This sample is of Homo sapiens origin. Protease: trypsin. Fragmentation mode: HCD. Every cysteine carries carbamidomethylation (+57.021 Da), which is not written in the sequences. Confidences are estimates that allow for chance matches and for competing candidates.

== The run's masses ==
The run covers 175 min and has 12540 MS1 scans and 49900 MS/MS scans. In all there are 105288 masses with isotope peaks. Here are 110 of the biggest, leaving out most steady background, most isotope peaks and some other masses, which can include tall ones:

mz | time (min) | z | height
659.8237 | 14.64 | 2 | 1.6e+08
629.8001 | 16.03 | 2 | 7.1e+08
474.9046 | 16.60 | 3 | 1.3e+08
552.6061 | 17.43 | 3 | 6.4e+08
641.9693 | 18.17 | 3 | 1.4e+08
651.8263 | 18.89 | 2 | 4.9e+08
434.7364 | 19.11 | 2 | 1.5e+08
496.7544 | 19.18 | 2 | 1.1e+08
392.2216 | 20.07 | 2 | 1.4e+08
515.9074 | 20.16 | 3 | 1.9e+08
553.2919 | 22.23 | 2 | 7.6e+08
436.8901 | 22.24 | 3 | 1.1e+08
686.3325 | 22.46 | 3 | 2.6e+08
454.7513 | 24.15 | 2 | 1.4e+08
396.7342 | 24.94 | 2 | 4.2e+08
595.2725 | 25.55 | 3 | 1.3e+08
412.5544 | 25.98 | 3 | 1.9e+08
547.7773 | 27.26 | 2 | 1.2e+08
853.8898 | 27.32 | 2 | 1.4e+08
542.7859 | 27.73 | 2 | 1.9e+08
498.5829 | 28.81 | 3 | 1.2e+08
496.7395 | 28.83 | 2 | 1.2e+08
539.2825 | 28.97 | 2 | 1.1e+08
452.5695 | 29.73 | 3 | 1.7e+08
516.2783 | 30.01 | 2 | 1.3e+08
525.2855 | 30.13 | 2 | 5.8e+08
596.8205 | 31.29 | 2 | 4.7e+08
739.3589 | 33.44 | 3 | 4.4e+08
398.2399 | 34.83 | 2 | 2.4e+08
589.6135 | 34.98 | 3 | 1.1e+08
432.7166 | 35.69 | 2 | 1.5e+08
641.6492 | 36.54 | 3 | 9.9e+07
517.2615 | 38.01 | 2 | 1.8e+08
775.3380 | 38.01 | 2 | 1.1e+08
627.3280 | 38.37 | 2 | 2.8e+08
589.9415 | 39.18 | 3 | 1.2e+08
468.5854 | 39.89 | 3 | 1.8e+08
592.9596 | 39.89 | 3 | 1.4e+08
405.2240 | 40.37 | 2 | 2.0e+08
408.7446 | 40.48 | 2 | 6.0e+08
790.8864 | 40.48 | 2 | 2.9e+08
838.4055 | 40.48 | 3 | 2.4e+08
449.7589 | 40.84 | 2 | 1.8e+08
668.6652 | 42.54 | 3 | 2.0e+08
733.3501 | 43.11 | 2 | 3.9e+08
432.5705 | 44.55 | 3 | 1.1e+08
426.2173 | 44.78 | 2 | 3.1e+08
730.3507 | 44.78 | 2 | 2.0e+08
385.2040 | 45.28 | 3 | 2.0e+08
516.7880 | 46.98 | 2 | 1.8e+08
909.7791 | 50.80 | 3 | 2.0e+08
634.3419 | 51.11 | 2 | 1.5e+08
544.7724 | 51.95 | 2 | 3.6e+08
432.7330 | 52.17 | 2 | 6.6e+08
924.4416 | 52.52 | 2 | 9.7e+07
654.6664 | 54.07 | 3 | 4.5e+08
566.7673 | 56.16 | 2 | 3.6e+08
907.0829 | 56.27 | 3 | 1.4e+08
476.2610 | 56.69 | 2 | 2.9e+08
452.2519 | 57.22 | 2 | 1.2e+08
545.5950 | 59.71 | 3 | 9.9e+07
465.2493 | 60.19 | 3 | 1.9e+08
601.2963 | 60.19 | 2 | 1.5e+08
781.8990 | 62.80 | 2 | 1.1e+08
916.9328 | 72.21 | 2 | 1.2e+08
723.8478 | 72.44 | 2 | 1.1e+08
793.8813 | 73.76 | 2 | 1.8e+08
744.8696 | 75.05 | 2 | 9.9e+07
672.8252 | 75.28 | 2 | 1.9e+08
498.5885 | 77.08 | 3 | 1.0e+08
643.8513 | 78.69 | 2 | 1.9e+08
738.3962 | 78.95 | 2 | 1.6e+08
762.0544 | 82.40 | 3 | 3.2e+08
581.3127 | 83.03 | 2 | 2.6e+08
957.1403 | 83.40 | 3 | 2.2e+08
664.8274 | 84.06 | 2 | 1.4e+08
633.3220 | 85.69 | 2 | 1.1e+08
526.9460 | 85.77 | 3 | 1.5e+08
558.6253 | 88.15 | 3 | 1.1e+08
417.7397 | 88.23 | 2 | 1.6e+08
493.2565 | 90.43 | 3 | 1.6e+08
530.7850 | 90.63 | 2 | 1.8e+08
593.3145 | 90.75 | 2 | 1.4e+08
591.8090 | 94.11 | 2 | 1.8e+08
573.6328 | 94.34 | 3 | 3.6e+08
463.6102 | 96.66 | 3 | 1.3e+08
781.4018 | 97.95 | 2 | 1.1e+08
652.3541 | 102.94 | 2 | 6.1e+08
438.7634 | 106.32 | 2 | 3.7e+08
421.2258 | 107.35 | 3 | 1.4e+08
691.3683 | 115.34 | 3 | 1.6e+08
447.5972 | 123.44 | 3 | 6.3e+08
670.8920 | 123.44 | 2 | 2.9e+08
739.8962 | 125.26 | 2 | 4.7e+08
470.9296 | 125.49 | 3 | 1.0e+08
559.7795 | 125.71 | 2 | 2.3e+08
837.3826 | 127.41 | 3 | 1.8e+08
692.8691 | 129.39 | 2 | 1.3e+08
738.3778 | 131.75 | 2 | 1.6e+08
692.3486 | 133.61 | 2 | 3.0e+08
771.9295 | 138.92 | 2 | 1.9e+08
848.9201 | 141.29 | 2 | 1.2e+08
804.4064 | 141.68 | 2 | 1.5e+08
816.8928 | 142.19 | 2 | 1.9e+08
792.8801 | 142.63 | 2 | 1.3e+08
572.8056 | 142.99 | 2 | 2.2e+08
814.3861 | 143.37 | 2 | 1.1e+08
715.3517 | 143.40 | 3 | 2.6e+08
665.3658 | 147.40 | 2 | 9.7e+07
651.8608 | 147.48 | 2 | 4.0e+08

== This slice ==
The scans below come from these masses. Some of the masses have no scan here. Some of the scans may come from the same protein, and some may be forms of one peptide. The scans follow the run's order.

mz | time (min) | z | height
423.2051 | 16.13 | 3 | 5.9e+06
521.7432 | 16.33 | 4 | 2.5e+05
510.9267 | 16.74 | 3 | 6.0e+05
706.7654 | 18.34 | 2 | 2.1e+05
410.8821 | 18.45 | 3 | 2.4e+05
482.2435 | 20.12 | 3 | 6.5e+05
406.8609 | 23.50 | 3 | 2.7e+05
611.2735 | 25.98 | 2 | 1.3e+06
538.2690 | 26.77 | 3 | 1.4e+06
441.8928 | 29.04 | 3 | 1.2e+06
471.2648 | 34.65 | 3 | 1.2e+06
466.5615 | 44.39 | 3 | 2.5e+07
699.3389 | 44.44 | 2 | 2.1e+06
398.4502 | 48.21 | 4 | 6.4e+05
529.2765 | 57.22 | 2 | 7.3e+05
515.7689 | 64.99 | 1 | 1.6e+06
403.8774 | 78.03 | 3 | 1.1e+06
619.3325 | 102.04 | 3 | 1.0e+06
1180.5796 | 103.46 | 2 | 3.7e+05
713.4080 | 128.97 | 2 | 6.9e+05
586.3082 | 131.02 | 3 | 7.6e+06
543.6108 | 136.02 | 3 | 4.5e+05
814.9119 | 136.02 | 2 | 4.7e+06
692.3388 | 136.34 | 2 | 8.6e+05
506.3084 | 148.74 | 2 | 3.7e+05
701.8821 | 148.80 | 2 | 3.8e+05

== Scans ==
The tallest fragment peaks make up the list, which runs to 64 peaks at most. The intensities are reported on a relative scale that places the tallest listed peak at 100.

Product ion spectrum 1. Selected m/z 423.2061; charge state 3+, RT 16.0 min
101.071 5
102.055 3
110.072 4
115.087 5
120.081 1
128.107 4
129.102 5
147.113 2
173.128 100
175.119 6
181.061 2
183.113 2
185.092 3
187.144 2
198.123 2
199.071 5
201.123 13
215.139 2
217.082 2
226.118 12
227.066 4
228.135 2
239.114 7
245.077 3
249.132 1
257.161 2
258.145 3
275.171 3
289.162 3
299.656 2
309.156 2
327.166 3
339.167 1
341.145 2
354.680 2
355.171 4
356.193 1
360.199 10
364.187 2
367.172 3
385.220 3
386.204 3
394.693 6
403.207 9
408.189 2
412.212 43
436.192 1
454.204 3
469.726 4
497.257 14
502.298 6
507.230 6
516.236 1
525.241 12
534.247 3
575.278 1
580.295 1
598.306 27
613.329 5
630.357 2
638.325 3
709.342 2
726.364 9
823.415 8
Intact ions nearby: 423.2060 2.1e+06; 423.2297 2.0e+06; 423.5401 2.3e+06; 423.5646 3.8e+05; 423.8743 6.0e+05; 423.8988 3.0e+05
Peptide call: ITDDGIQAFCK
Certainty: probable, 90%
Could also be: none close
Ion assignments: 101.071 = immonium Q, 120.081 = immonium F, 129.102 = y1-H2O, 147.113 = y1, 187.144 = a2, 215.139 = b2, 412.212 = y7^2, 454.204 = y3, 469.726 = y8^2, 525.241 = y4, 823.415 = y7

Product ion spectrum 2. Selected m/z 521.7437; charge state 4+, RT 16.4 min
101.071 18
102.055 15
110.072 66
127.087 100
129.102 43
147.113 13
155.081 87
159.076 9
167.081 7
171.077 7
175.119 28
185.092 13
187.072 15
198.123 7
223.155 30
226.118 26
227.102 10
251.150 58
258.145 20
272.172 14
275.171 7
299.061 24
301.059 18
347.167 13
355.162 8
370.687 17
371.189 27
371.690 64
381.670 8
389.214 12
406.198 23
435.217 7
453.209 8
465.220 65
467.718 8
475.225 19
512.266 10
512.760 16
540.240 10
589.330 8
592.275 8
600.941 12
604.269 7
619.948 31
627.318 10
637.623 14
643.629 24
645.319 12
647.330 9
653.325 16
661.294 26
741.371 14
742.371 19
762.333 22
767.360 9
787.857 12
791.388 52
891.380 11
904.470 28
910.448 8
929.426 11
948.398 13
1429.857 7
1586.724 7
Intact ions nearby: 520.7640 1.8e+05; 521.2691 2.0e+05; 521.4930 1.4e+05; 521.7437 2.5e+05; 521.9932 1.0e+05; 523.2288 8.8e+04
Peptide call: not identified

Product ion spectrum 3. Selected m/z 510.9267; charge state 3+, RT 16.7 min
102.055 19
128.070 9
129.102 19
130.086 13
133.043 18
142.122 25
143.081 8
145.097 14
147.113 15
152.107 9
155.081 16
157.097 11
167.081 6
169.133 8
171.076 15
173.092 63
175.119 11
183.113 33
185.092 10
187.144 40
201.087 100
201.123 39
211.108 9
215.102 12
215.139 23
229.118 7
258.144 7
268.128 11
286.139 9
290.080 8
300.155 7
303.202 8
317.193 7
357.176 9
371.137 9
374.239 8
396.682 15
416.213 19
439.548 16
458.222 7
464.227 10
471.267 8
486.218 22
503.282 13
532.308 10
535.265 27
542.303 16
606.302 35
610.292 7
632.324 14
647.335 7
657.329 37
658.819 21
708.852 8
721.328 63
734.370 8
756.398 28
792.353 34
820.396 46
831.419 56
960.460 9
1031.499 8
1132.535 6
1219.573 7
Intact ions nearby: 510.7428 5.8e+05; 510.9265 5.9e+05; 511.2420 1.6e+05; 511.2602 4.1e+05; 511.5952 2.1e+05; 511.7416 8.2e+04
Peptide call: LTPSTAEPSDQKEK
Certainty: confident, 99%
Could also be: none close
Ion assignments: 102.055 = immonium E, 129.102 = y1-H2O, 130.086 = y1-NH3, 147.113 = y1, 187.144 = a2, 215.139 = b2, 258.144 = y2-H2O, 268.128 = TPS-H2O internal, 286.139 = TPS internal, 357.176 = PSTA internal, 416.213 = y7^2, 439.548 = y12^3, 486.218 = PSTAE internal, 532.308 = y4, 610.292 = y11^2, 647.335 = y5, 658.819 = y12^2, 734.370 = y6, 831.419 = y7, 960.460 = y8, 1031.499 = y9, 1132.535 = y10, 1219.573 = y11

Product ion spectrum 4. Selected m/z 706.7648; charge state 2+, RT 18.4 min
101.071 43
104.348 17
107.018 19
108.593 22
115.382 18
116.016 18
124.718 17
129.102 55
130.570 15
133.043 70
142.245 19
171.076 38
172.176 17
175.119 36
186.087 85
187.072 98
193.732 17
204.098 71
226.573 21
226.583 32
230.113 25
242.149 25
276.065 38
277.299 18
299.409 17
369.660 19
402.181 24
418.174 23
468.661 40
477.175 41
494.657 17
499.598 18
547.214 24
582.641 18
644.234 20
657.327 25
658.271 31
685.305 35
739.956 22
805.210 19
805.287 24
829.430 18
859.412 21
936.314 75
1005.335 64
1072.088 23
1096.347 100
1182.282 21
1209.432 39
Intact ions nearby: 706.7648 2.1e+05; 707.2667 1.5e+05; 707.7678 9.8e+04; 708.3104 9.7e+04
Peptide call: KECENCDCLQG
Certainty: confident, 99%
Could also be: none close
Ion assignments: 101.071 = immonium Q, 133.043 = immonium C(cam), 186.087 = y2-H2O, 187.072 = y2-NH3, 204.098 = y2, 402.181 = CLQ internal, 418.174 = b3, 468.661 = b7^2, 547.214 = b4, 644.234 = b5-NH3, 936.314 = b7, 1096.347 = b8, 1209.432 = b9

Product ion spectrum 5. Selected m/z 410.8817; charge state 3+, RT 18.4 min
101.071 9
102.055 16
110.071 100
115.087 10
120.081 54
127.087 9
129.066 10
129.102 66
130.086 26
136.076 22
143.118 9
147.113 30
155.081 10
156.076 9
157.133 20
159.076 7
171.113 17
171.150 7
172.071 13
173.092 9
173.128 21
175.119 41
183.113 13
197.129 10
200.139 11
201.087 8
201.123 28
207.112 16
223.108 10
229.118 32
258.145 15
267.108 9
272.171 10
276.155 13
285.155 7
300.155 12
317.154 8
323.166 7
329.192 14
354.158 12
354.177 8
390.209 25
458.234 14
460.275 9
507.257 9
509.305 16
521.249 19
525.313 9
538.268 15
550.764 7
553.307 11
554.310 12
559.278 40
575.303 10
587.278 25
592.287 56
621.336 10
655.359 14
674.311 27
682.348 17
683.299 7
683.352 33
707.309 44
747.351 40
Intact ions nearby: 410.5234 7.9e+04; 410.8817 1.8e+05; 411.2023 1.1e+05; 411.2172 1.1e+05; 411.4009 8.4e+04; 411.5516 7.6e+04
Peptide call: IGNAKGDDALEK
Certainty: confident, 99%
Could also be: none close
Ion assignments: 102.055 = immonium E, 129.102 = y1-H2O, 130.086 = y1-NH3, 143.118 = a2, 147.113 = y1, 171.113 = b2, 258.145 = y2-H2O, 276.155 = y2, 285.155 = b3, 460.275 = y4, 550.764 = y11-NH3^2, 559.278 = y11^2, 575.303 = y5, 747.351 = y7

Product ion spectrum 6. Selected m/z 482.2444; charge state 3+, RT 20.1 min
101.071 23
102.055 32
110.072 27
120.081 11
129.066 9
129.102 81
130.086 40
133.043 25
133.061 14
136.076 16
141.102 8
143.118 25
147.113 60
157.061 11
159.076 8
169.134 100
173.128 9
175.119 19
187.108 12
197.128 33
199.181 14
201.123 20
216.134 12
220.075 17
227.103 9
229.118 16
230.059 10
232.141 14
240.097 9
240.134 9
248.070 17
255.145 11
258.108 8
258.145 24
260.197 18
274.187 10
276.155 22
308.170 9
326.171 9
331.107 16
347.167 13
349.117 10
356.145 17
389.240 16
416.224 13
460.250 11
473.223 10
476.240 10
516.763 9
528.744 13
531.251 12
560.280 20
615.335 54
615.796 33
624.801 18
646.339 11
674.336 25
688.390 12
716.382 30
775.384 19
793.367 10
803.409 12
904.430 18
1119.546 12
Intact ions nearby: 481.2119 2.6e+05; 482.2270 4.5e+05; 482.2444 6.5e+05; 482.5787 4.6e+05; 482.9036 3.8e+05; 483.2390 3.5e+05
Peptide call: PVESKEEEQIEK
Certainty: confident, 99%
Could also be: none close
Ion assignments: 101.071 = immonium Q, 102.055 = immonium E, 129.102 = y1-H2O, 130.086 = y1-NH3, 147.113 = y1, 169.134 = a2, 197.128 = b2, 258.145 = y2-H2O, 276.155 = y2, 326.171 = b3, 389.240 = y3, 476.240 = precursor-H2O^3, 516.763 = y8^2, 528.744 = b9^2, 560.280 = y9^2, 615.796 = y10-H2O^2, 624.801 = y10^2, 646.339 = y5, 674.336 = y11^2, 775.384 = y6, 904.430 = y7, 1119.546 = y9

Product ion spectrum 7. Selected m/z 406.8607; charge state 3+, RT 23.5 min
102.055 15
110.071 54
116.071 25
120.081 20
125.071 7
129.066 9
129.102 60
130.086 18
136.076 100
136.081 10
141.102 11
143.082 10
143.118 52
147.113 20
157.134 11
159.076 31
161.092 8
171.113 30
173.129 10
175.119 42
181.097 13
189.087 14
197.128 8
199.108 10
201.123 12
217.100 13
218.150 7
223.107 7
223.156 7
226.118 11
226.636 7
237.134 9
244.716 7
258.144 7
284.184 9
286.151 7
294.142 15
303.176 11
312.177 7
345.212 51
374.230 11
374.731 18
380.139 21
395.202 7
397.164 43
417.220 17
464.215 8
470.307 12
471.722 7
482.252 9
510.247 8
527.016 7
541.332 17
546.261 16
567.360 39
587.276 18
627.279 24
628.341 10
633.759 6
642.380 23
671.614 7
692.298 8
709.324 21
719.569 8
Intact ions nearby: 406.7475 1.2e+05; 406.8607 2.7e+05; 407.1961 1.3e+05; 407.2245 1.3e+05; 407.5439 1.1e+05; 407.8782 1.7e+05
Peptide call: CVHIYENQR
Certainty: confident, 99%
Could also be: none close
Ion assignments: 102.055 = immonium E, 110.071 = immonium H, 136.076 = immonium Y, 175.119 = y1, 286.151 = y2-NH3, 303.176 = y2, 397.164 = b3, 417.220 = y3, 471.722 = y7-NH3^2, 482.252 = a4, 510.247 = b4, 546.261 = y4, 692.298 = y5-NH3, 709.324 = y5

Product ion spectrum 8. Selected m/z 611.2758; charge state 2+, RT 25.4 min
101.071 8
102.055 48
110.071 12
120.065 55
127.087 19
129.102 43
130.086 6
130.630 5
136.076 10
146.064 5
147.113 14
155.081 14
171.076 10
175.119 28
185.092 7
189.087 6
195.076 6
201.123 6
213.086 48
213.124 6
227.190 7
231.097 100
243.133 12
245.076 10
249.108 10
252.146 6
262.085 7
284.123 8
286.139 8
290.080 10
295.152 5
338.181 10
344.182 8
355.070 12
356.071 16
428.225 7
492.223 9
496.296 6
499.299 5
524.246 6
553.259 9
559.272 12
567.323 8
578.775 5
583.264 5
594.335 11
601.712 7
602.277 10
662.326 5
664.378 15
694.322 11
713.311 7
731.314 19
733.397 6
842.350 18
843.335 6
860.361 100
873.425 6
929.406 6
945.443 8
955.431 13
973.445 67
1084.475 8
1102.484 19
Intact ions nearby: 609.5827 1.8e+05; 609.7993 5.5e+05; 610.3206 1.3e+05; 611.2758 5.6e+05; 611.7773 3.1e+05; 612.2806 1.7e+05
Peptide call: KTEEAGDEIET
Certainty: confident, 99%
Could also be: none close
Ion assignments: 102.055 = y1-H2O, 120.065 = y1, 213.124 = b2-NH3, 231.097 = y2-H2O, 243.133 = EI internal, 245.076 = DE internal, 249.108 = y2, 344.182 = y3-H2O, 559.272 = b5, 602.277 = precursor-H2O^2, 713.311 = b7-H2O, 731.314 = b7, 842.350 = b8-H2O, 843.335 = b8-NH3, 860.361 = b8, 955.431 = b9-H2O, 973.445 = b9, 1084.475 = b10-H2O, 1102.484 = b10

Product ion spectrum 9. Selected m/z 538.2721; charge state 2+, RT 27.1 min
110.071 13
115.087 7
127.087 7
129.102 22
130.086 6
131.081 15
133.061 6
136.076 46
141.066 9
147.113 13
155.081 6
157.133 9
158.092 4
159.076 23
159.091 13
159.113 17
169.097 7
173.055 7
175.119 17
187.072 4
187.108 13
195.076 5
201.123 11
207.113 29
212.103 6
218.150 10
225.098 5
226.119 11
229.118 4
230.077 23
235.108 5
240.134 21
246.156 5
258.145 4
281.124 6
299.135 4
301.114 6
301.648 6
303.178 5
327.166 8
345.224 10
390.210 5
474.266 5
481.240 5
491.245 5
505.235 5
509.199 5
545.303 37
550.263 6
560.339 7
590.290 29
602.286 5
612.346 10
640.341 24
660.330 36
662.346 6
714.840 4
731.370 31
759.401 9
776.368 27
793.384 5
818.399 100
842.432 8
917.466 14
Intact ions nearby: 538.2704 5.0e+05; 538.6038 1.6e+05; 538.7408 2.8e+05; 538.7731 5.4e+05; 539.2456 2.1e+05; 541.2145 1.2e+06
Peptide call: ASVSADAEVAR
Certainty: confident, 99%
Could also be: none close
Ion assignments: 131.081 = a2, 141.066 = b2-H2O, 158.092 = y1-NH3, 159.076 = b2, 159.113 = SV-CO internal, 169.097 = SV-H2O internal, 175.119 = y1, 187.072 = AD internal, 187.108 = SV internal, 201.123 = EV-CO internal, 229.118 = EV internal, 240.134 = b3-H2O, 246.156 = y2, 258.145 = b3, 327.166 = b4-H2O, 345.224 = y3, 474.266 = y4, 545.303 = y5, 660.330 = y6, 731.370 = y7, 818.399 = y8, 917.466 = y9

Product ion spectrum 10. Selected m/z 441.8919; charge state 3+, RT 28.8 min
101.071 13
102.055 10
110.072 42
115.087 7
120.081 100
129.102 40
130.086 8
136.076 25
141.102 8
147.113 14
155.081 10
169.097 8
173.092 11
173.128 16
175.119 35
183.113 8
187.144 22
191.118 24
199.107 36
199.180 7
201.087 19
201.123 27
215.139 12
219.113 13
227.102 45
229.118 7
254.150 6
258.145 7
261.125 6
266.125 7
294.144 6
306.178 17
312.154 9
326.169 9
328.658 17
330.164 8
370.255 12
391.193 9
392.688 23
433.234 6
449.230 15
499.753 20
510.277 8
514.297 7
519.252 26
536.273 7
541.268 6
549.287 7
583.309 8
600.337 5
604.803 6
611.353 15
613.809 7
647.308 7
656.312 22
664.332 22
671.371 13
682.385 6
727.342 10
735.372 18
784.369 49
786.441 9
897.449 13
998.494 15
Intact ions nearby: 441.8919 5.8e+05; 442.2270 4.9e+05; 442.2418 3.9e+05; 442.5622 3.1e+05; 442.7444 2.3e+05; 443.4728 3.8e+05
Peptide call: PEVTIGAHQTDR
Certainty: confident, 99%
Could also be: none close
Ion assignments: 101.071 = immonium Q, 102.055 = immonium E, 110.072 = immonium H, 175.119 = y1, 199.107 = a2, 227.102 = b2, 266.125 = GAH internal, 312.154 = EVT-H2O internal, 326.169 = b3, 328.658 = y5^2, 330.164 = EVT internal, 391.193 = y3, 392.688 = y7^2, 449.230 = y8^2, 499.753 = y9^2, 519.252 = y4, 549.287 = y10^2, 604.803 = y11-H2O^2, 613.809 = y11^2, 656.312 = y5, 727.342 = y6, 784.369 = y7, 897.449 = y8, 998.494 = y9

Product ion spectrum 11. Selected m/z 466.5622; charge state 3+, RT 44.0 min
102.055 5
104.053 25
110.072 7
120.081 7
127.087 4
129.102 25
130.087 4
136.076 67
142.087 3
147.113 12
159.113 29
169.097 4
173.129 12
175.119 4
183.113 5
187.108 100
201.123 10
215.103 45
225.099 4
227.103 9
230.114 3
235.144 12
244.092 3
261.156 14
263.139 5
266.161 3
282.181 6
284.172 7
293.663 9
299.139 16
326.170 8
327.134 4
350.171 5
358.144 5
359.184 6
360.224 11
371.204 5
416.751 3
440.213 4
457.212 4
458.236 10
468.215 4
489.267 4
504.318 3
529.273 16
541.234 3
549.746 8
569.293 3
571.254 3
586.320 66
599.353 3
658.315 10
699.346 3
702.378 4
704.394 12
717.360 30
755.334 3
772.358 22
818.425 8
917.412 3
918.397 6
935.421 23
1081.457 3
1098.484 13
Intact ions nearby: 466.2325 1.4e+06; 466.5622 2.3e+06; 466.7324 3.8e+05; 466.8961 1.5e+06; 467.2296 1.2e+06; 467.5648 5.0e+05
Peptide call: ISVYYNEASSHK
Certainty: confident, 99%
Could also be: none close
Ion assignments: 102.055 = immonium E, 110.072 = immonium H, 129.102 = y1-H2O, 130.087 = y1-NH3, 136.076 = immonium Y, 147.113 = y1, 173.129 = a2, 183.113 = b2-H2O, 201.123 = b2, 266.161 = y2-H2O, 282.181 = b3-H2O, 284.172 = y2, 350.171 = SVY internal, 371.204 = y3, 458.236 = y4, 468.215 = y8^2, 529.273 = y5, 541.234 = y9-NH3^2, 549.746 = y9^2, 658.315 = y6, 755.334 = y7-NH3, 772.358 = y7, 917.412 = y8-H2O, 918.397 = y8-NH3, 935.421 = y8, 1081.457 = y9-NH3, 1098.484 = y9
Further peaks fit a co-eluting peptide: DVMPEVNK/2 at m/z 466.23, with 215.103 = b2, 261.156 = y2, 360.224 = y3, 489.267 = y4, 586.320 = y5, 717.360 = y6

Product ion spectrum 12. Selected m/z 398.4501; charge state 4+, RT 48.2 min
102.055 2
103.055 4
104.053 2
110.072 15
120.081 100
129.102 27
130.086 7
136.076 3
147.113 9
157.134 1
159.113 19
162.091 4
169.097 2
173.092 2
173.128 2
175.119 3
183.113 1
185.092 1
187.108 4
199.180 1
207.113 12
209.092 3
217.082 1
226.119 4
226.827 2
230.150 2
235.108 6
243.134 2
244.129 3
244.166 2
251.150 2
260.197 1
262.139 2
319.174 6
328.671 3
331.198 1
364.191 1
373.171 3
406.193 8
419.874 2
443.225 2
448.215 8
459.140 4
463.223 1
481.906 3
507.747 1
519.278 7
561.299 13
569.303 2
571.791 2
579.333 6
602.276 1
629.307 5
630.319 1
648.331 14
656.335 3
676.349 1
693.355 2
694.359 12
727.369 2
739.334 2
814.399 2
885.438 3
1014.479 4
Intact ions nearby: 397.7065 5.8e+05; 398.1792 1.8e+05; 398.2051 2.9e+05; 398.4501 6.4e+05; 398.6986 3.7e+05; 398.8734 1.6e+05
Peptide call: FSVDKEASAHISGDK
Certainty: confident, 99%
Could also be: none close
Ion assignments: 102.055 = immonium E, 110.072 = immonium H, 120.081 = immonium F, 129.102 = y1-H2O, 130.086 = y1-NH3, 147.113 = y1, 159.113 = SV-CO internal, 169.097 = SV-H2O internal, 187.108 = SV internal, 207.113 = a2, 235.108 = b2, 244.129 = y2-H2O, 251.150 = HI internal, 262.139 = y2, 328.671 = y6^2, 364.191 = y7^2, 373.171 = DKE internal, 406.193 = y4, 419.874 = y12^3, 443.225 = y9^2, 481.906 = y14^3, 507.747 = y10^2, 519.278 = y5, 571.791 = y11^2, 629.307 = y12^2, 656.335 = y6, 727.369 = y7, 814.399 = y8, 885.438 = y9, 1014.479 = y10

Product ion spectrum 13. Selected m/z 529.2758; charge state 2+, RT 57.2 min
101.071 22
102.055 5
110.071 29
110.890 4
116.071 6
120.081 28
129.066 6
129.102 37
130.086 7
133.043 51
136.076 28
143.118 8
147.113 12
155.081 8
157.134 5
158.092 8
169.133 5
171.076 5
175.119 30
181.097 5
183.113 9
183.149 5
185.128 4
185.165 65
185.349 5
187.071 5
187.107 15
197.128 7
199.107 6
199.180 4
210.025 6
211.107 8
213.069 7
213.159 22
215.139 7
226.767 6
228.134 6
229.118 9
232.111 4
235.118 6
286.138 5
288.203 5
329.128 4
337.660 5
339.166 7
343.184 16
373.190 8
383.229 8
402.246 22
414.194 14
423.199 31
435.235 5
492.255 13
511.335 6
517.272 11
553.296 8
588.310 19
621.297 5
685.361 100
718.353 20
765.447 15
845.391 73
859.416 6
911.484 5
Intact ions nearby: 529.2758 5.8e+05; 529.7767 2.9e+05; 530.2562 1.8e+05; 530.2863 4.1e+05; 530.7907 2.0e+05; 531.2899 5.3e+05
Peptide call: LVCPADNLR
Certainty: confident, 99%
Could also be: none close
Ion assignments: 133.043 = immonium C(cam), 158.092 = y1-NH3, 175.119 = y1, 185.165 = a2, 187.071 = AD internal, 213.159 = b2, 228.134 = NL internal, 288.203 = y2, 329.128 = CPA internal, 343.184 = y6^2, 373.190 = b3, 402.246 = y3, 414.194 = y7-H2O^2, 423.199 = y7^2, 517.272 = y4, 588.310 = y5, 685.361 = y6, 845.391 = y7

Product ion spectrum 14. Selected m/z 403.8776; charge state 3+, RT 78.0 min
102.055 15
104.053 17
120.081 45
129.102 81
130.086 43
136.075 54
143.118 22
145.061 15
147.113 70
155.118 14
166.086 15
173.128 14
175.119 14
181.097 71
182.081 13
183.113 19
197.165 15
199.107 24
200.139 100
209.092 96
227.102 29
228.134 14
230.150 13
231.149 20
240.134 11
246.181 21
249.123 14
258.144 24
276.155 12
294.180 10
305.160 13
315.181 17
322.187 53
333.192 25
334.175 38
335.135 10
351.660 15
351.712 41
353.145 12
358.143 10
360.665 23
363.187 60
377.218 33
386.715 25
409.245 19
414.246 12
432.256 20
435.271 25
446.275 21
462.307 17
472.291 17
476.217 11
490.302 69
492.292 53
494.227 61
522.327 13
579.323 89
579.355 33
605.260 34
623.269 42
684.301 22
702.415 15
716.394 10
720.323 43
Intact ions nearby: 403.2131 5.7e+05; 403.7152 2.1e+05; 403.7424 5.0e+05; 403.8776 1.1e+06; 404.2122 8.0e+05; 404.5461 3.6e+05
Peptide call: KTFLPEMSEK
Certainty: confident, 99%
Could also be: none close
Ion assignments: 102.055 = immonium E, 104.053 = immonium M, 120.081 = immonium F, 129.102 = y1-H2O, 130.086 = y1-NH3, 147.113 = y1, 230.150 = b2, 258.144 = y2-H2O, 276.155 = y2, 294.180 = b5^2, 351.660 = y6-H2O^2, 358.143 = PEM internal, 360.665 = y6^2, 363.187 = y3, 377.218 = b3, 462.307 = a4, 472.291 = b4-H2O, 476.217 = y4-H2O, 490.302 = b4, 494.227 = y4, 605.260 = y5-H2O, 623.269 = y5, 716.394 = b6, 720.323 = y6

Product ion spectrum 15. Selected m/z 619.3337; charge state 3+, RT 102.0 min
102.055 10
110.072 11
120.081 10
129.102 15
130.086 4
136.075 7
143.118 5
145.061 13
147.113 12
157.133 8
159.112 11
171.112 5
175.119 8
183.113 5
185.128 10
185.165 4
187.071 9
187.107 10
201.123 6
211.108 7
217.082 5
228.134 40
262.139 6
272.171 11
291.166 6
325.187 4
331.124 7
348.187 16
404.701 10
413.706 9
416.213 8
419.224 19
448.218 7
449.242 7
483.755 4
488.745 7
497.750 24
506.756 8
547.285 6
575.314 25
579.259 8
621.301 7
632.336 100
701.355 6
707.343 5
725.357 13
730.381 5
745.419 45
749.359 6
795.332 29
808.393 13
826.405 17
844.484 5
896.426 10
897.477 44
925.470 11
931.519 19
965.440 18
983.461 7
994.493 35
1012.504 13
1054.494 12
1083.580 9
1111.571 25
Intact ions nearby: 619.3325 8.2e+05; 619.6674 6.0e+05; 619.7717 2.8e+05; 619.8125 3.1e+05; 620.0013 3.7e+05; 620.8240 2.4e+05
Peptide call: EVRPQDTVSVIGGVAGGSK
Certainty: confident, 99%
Could also be: none close
Ion assignments: 102.055 = a1, 129.102 = y1-H2O, 130.086 = y1-NH3, 143.118 = IG-CO internal, 145.061 = GS internal, 147.113 = y1, 159.112 = VS-CO internal, 171.112 = IG internal, 187.107 = VS internal, 201.123 = a2, 211.108 = b2-H2O, 217.082 = DT internal, 228.134 = IGG internal, 291.166 = y3, 348.187 = y4, 404.701 = b7-H2O^2, 413.706 = b7^2, 419.224 = y5, 497.750 = b9-H2O^2, 506.756 = b9^2, 547.285 = b10-H2O^2, 575.314 = y7, 632.336 = y8, 707.343 = b6-H2O, 725.357 = b6, 745.419 = y9, 808.393 = b7-H2O, 826.405 = b7, 844.484 = y10, 897.477 = a8, 925.470 = b8, 931.519 = y11, 994.493 = b9-H2O, 1012.504 = b9, 1083.580 = a10, 1111.571 = b10

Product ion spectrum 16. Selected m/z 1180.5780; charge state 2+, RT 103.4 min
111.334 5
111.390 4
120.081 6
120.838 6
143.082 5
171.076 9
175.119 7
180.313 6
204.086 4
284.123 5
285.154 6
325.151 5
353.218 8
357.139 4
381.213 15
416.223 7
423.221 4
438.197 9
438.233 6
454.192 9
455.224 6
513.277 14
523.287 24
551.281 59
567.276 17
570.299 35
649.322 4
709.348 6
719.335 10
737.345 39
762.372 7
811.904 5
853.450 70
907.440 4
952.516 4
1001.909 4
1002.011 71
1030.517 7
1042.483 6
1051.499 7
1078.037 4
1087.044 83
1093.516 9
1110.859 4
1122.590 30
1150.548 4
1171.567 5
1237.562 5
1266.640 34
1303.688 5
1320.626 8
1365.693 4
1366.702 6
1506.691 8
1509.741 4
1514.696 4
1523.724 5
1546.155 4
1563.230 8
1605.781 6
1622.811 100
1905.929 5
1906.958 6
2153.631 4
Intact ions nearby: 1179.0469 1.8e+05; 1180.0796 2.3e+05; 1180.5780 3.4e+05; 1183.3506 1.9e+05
Peptide call: unidentified

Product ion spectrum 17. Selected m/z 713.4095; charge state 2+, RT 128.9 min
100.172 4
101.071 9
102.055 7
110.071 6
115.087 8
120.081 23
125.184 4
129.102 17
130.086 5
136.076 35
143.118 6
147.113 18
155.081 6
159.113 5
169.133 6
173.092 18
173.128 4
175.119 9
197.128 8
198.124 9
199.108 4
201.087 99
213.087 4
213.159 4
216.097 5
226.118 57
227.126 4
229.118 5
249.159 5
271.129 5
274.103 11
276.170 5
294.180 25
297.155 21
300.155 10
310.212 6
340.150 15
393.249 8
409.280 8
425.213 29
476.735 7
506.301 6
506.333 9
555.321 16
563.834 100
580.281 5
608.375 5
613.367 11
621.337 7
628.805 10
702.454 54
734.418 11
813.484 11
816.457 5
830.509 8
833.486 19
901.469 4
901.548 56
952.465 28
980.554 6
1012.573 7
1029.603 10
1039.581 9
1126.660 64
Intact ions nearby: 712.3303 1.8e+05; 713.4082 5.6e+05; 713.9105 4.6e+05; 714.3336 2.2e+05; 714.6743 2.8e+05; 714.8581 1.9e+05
Peptide call: AEVPQAQPVLVFK
Certainty: confident, 99%
Could also be: none close
Ion assignments: 101.071 = immonium Q, 102.055 = immonium E, 120.081 = immonium F, 129.102 = y1-H2O, 130.086 = y1-NH3, 147.113 = y1, 169.133 = VP-CO internal, 173.092 = a2, 197.128 = VP internal, 198.124 = PQ-CO internal, 201.087 = b2, 213.159 = VL internal, 226.118 = PQ internal, 229.118 = EV internal, 276.170 = y2-H2O, 294.180 = y2, 297.155 = PQA internal, 300.155 = b3, 310.212 = PVL internal, 393.249 = y3, 409.280 = PVLV internal, 425.213 = PQAQ internal, 506.333 = y4, 555.321 = y10-NH3^2, 563.834 = y10^2, 613.367 = y11^2, 621.337 = PQAQPV internal, 702.454 = y6, 813.484 = y7-NH3, 830.509 = y7, 901.548 = y8, 1012.573 = y9-NH3, 1029.603 = y9, 1126.660 = y10

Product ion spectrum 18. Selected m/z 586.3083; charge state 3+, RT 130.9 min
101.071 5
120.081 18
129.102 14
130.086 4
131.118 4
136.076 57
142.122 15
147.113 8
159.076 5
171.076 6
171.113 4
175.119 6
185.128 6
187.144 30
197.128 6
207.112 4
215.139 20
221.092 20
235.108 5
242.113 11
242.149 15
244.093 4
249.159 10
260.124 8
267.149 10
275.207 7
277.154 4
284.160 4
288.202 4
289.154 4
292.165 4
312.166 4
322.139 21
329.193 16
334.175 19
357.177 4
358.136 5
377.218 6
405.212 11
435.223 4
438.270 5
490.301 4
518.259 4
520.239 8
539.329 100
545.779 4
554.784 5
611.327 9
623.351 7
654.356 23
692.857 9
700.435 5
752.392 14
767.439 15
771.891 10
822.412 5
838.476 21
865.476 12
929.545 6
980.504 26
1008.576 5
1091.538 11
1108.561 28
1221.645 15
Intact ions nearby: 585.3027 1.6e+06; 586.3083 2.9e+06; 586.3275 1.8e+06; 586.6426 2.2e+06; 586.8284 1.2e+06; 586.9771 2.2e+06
Peptide call: ITSAYLQDIENAYKK
Certainty: confident, 99%
Could also be: none close
Ion assignments: 101.071 = immonium Q, 129.102 = y1-H2O, 130.086 = y1-NH3, 136.076 = immonium Y, 147.113 = y1, 187.144 = a2, 197.128 = b2-H2O, 215.139 = b2, 242.113 = TSA-H2O internal, 260.124 = TSA internal, 275.207 = y2, 284.160 = b3-H2O, 322.139 = SAY internal, 357.177 = LQD internal, 435.223 = SAYL internal, 438.270 = y3, 518.259 = b5-H2O, 520.239 = YLQD internal, 545.779 = y9-H2O^2, 554.784 = y9^2, 611.327 = y10^2, 623.351 = y5, 692.857 = y11^2, 752.392 = y6, 771.891 = y13^2, 822.412 = y14^2, 865.476 = y7, 980.504 = y8, 1091.538 = y9-NH3, 1108.561 = y9, 1221.645 = y10
Further peaks fit a co-eluting peptide: YGLALDPIPGR/2 at m/z 586.33, with 175.119 = y1, 221.092 = b2, 329.193 = y3, 334.175 = b3, 405.212 = b4, 539.329 = y5, 654.356 = y6, 767.439 = y7, 838.476 = y8, 1008.576 = y10

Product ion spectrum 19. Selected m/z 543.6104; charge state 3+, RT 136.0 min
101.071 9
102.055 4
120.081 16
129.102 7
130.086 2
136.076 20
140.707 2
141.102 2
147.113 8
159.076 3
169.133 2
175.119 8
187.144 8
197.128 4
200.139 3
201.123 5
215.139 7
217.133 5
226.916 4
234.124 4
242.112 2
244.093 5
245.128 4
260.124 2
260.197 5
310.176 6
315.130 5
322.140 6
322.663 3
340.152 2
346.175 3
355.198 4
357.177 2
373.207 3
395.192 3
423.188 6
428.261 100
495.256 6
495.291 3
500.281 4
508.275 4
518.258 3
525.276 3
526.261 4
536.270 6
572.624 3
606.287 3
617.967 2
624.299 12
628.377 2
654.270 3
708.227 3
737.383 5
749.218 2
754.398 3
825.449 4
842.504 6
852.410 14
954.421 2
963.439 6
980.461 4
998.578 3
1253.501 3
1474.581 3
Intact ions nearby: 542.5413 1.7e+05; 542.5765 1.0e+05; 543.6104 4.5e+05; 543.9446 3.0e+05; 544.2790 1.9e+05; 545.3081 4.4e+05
Relative to scan 18, this peptide measures about 128.09 Da lighter. The peaks in common include scan 18's b2 and y1. Moved by the same mass: scan 18's y3 to 310.176 (y2 here), y5 to 495.256 (y4 here), y6 to 624.299 (y5 here), y7 to 737.383 (y6 here), y8 to 852.410 (y7 here).
Peptide call: ITSAYLQDIENAYK
Certainty: confident, 99%
Could also be: none close
Ion assignments: 101.071 = immonium Q, 102.055 = immonium E, 129.102 = y1-H2O, 130.086 = y1-NH3, 136.076 = immonium Y, 147.113 = y1, 187.144 = a2, 197.128 = b2-H2O, 215.139 = b2, 242.112 = TSA-H2O internal, 260.124 = TSA internal, 310.176 = y2, 315.130 = ENA internal, 322.140 = SAY internal, 355.198 = b4-H2O, 357.177 = LQD internal, 373.207 = b4, 423.188 = TSAY internal, 495.256 = y4, 508.275 = a5, 518.258 = b5-H2O, 536.270 = b5, 606.287 = y5-H2O, 624.299 = y5, 737.383 = y6, 852.410 = y7, 963.439 = y8-NH3, 980.461 = y8

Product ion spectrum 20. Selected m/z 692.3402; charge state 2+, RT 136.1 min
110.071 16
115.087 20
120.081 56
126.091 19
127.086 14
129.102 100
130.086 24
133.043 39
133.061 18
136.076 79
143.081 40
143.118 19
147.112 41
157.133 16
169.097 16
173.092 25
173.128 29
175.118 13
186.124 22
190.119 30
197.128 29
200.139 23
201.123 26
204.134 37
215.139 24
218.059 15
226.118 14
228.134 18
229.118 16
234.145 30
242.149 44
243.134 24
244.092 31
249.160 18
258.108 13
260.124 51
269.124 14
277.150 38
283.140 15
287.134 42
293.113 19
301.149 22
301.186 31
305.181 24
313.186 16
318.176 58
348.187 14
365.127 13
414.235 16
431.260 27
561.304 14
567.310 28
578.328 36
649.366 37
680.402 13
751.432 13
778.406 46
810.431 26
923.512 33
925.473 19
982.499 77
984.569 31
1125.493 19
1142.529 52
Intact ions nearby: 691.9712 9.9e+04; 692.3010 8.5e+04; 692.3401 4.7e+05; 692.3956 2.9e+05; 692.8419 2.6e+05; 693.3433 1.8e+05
Peptide call: AAVCGFEAFINGK
Certainty: confident, 99%
Could also be: none close
Ion assignments: 115.087 = a2, 120.081 = immonium F, 129.102 = y1-H2O, 130.086 = y1-NH3, 133.043 = immonium C(cam), 143.081 = b2, 147.112 = y1, 186.124 = y2-H2O, 204.134 = y2, 242.149 = b3, 301.149 = y3-NH3, 318.176 = y3, 365.127 = CGF internal, 414.235 = y4-NH3, 431.260 = y4, 561.304 = y5-NH3, 578.328 = y5, 649.366 = y6, 778.406 = y7, 925.473 = y8, 982.499 = y9, 1125.493 = y10-NH3, 1142.529 = y10

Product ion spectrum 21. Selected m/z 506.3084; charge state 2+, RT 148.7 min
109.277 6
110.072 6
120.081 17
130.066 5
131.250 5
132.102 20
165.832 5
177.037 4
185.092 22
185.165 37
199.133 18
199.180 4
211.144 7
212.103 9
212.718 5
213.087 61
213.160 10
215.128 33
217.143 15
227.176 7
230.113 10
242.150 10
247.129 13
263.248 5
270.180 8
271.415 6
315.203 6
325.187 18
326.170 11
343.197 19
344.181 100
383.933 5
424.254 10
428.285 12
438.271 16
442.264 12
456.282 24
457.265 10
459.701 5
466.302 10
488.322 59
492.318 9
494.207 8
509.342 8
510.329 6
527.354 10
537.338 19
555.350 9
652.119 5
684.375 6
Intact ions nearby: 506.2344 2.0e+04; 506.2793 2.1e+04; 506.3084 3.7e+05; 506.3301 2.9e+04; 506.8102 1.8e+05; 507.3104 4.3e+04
Peptide call: VLGATLLPDL
Certainty: confident, 99%
Could also be: none close
Ion assignments: 132.102 = y1, 185.165 = a2, 212.103 = GAT-H2O internal, 213.160 = b2, 230.113 = GAT internal, 242.150 = LGA internal, 247.129 = y2, 270.180 = b3, 326.170 = y3-H2O, 343.197 = LGAT internal, 344.181 = y3, 424.254 = b5-H2O, 442.264 = b5, 457.265 = y4, 527.354 = a6, 537.338 = b6-H2O, 555.350 = b6

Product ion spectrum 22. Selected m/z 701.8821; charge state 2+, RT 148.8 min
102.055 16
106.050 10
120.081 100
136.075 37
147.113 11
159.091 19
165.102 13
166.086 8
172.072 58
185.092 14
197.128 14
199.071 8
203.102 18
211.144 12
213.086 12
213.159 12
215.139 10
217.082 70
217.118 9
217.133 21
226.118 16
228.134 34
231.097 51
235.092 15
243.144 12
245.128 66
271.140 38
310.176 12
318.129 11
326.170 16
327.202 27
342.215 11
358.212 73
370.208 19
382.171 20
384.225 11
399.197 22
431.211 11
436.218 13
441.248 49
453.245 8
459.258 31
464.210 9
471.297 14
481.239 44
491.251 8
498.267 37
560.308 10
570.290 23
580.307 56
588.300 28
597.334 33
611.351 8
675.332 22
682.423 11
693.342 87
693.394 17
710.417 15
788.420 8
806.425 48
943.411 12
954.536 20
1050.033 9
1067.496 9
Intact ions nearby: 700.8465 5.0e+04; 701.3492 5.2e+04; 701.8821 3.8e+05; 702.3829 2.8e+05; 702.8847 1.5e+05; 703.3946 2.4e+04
Peptide call: GNVQVVIPFLTES
Certainty: confident, 99%
Could also be: none close
Ion assignments: 102.055 = immonium E, 106.050 = y1, 120.081 = immonium F, 172.072 = b2, 197.128 = LT-H2O internal, 203.102 = TE-CO internal, 211.144 = IP internal, 213.086 = TE-H2O internal, 213.159 = VI internal, 215.139 = LT internal, 217.082 = y2-H2O, 217.133 = PF-CO internal, 228.134 = VQ internal, 231.097 = TE internal, 235.092 = y2, 243.144 = a3, 245.128 = PF internal, 271.140 = b3, 318.129 = y3-H2O, 327.202 = VQV internal, 358.212 = IPF internal, 382.171 = b4-NH3, 399.197 = b4, 431.211 = y4-H2O, 459.258 = PFLT internal, 471.297 = IPFL internal, 481.239 = b5-NH3, 491.251 = FLTE internal, 498.267 = b5, 580.307 = b6-NH3, 588.300 = PFLTE internal, 597.334 = b6, 675.332 = y6-H2O, 682.423 = a7, 693.342 = y6, 693.394 = b7-NH3, 710.417 = b7, 788.420 = y7-H2O, 806.425 = y7, 954.536 = b9

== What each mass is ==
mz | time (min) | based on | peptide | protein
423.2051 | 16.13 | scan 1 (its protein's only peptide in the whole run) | ITDDGIQAFCK | FBXL13 (rests on one peptide)
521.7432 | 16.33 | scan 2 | unknown | -
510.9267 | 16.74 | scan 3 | LTPSTAEPSDQKEK | MAP2
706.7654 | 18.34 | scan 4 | KECENCDCLQG | TUBB3
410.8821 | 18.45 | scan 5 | IGNAKGDDALEK | PSAT1
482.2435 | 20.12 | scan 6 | PVESKEEEQIEK | MAP2
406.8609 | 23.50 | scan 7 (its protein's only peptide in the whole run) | CVHIYENQR | TECPR1 (rests on one peptide)
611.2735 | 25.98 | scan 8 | KTEEAGDEIET | MAP2
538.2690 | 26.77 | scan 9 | ASVSADAEVAR | MAP2
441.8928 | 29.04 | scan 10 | PEVTIGAHQTDR | NDUFA10
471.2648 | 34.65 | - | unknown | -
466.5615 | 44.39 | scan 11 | ISVYYNEASSHK | TUBB3
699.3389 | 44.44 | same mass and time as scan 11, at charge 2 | ISVYYNEASSHK | TUBB3
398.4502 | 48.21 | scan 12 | FSVDKEASAHISGDK | MAP2
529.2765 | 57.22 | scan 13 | LVCPADNLR | VWF
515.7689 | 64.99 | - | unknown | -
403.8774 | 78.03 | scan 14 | KTFLPEMSEK | NDUFA10
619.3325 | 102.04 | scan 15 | EVRPQDTVSVIGGVAGGSK | NPEPPS
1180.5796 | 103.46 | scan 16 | unknown | -
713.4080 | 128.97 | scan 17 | AEVPQAQPVLVFK | GOT1
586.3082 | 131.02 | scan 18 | ITSAYLQDIENAYKK | NDUFA10
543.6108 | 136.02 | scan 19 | ITSAYLQDIENAYK | NDUFA10
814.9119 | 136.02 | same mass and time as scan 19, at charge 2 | ITSAYLQDIENAYK | NDUFA10
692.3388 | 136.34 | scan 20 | AAVCGFEAFINGK | PARP4
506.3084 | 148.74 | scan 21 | VLGATLLPDL | NPEPPS
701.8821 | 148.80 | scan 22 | GNVQVVIPFLTES | UBA1

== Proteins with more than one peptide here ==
- Scans 3, 6, 8, 9 and 12: 5 peptides of Microtubule-associated protein 2 (MAP2, P11137). These scans cover residues 167-180, 760-771, 820-830, 929-943 and 979-989 of its 1827 residues.
- Scans 4 and 11: 2 peptides of Tubulin beta-3 chain (TUBB3, Q13509). These scans cover residues 47-58 and 122-132 of its 450 residues.
- Scans 10, 14, 18 and 19: 4 peptides of NADH dehydrogenase [ubiquinone] 1 alpha subcomplex subunit 10, mitochondrial (NDUFA10, O95299). These scans cover residues 229-252 and 315-326 of its 355 residues.
- Scans 15 and 21: 2 peptides of Puromycin-sensitive aminopeptidase (NPEPPS, P55786). These scans cover residues 782-791 and 803-821 of its 919 residues.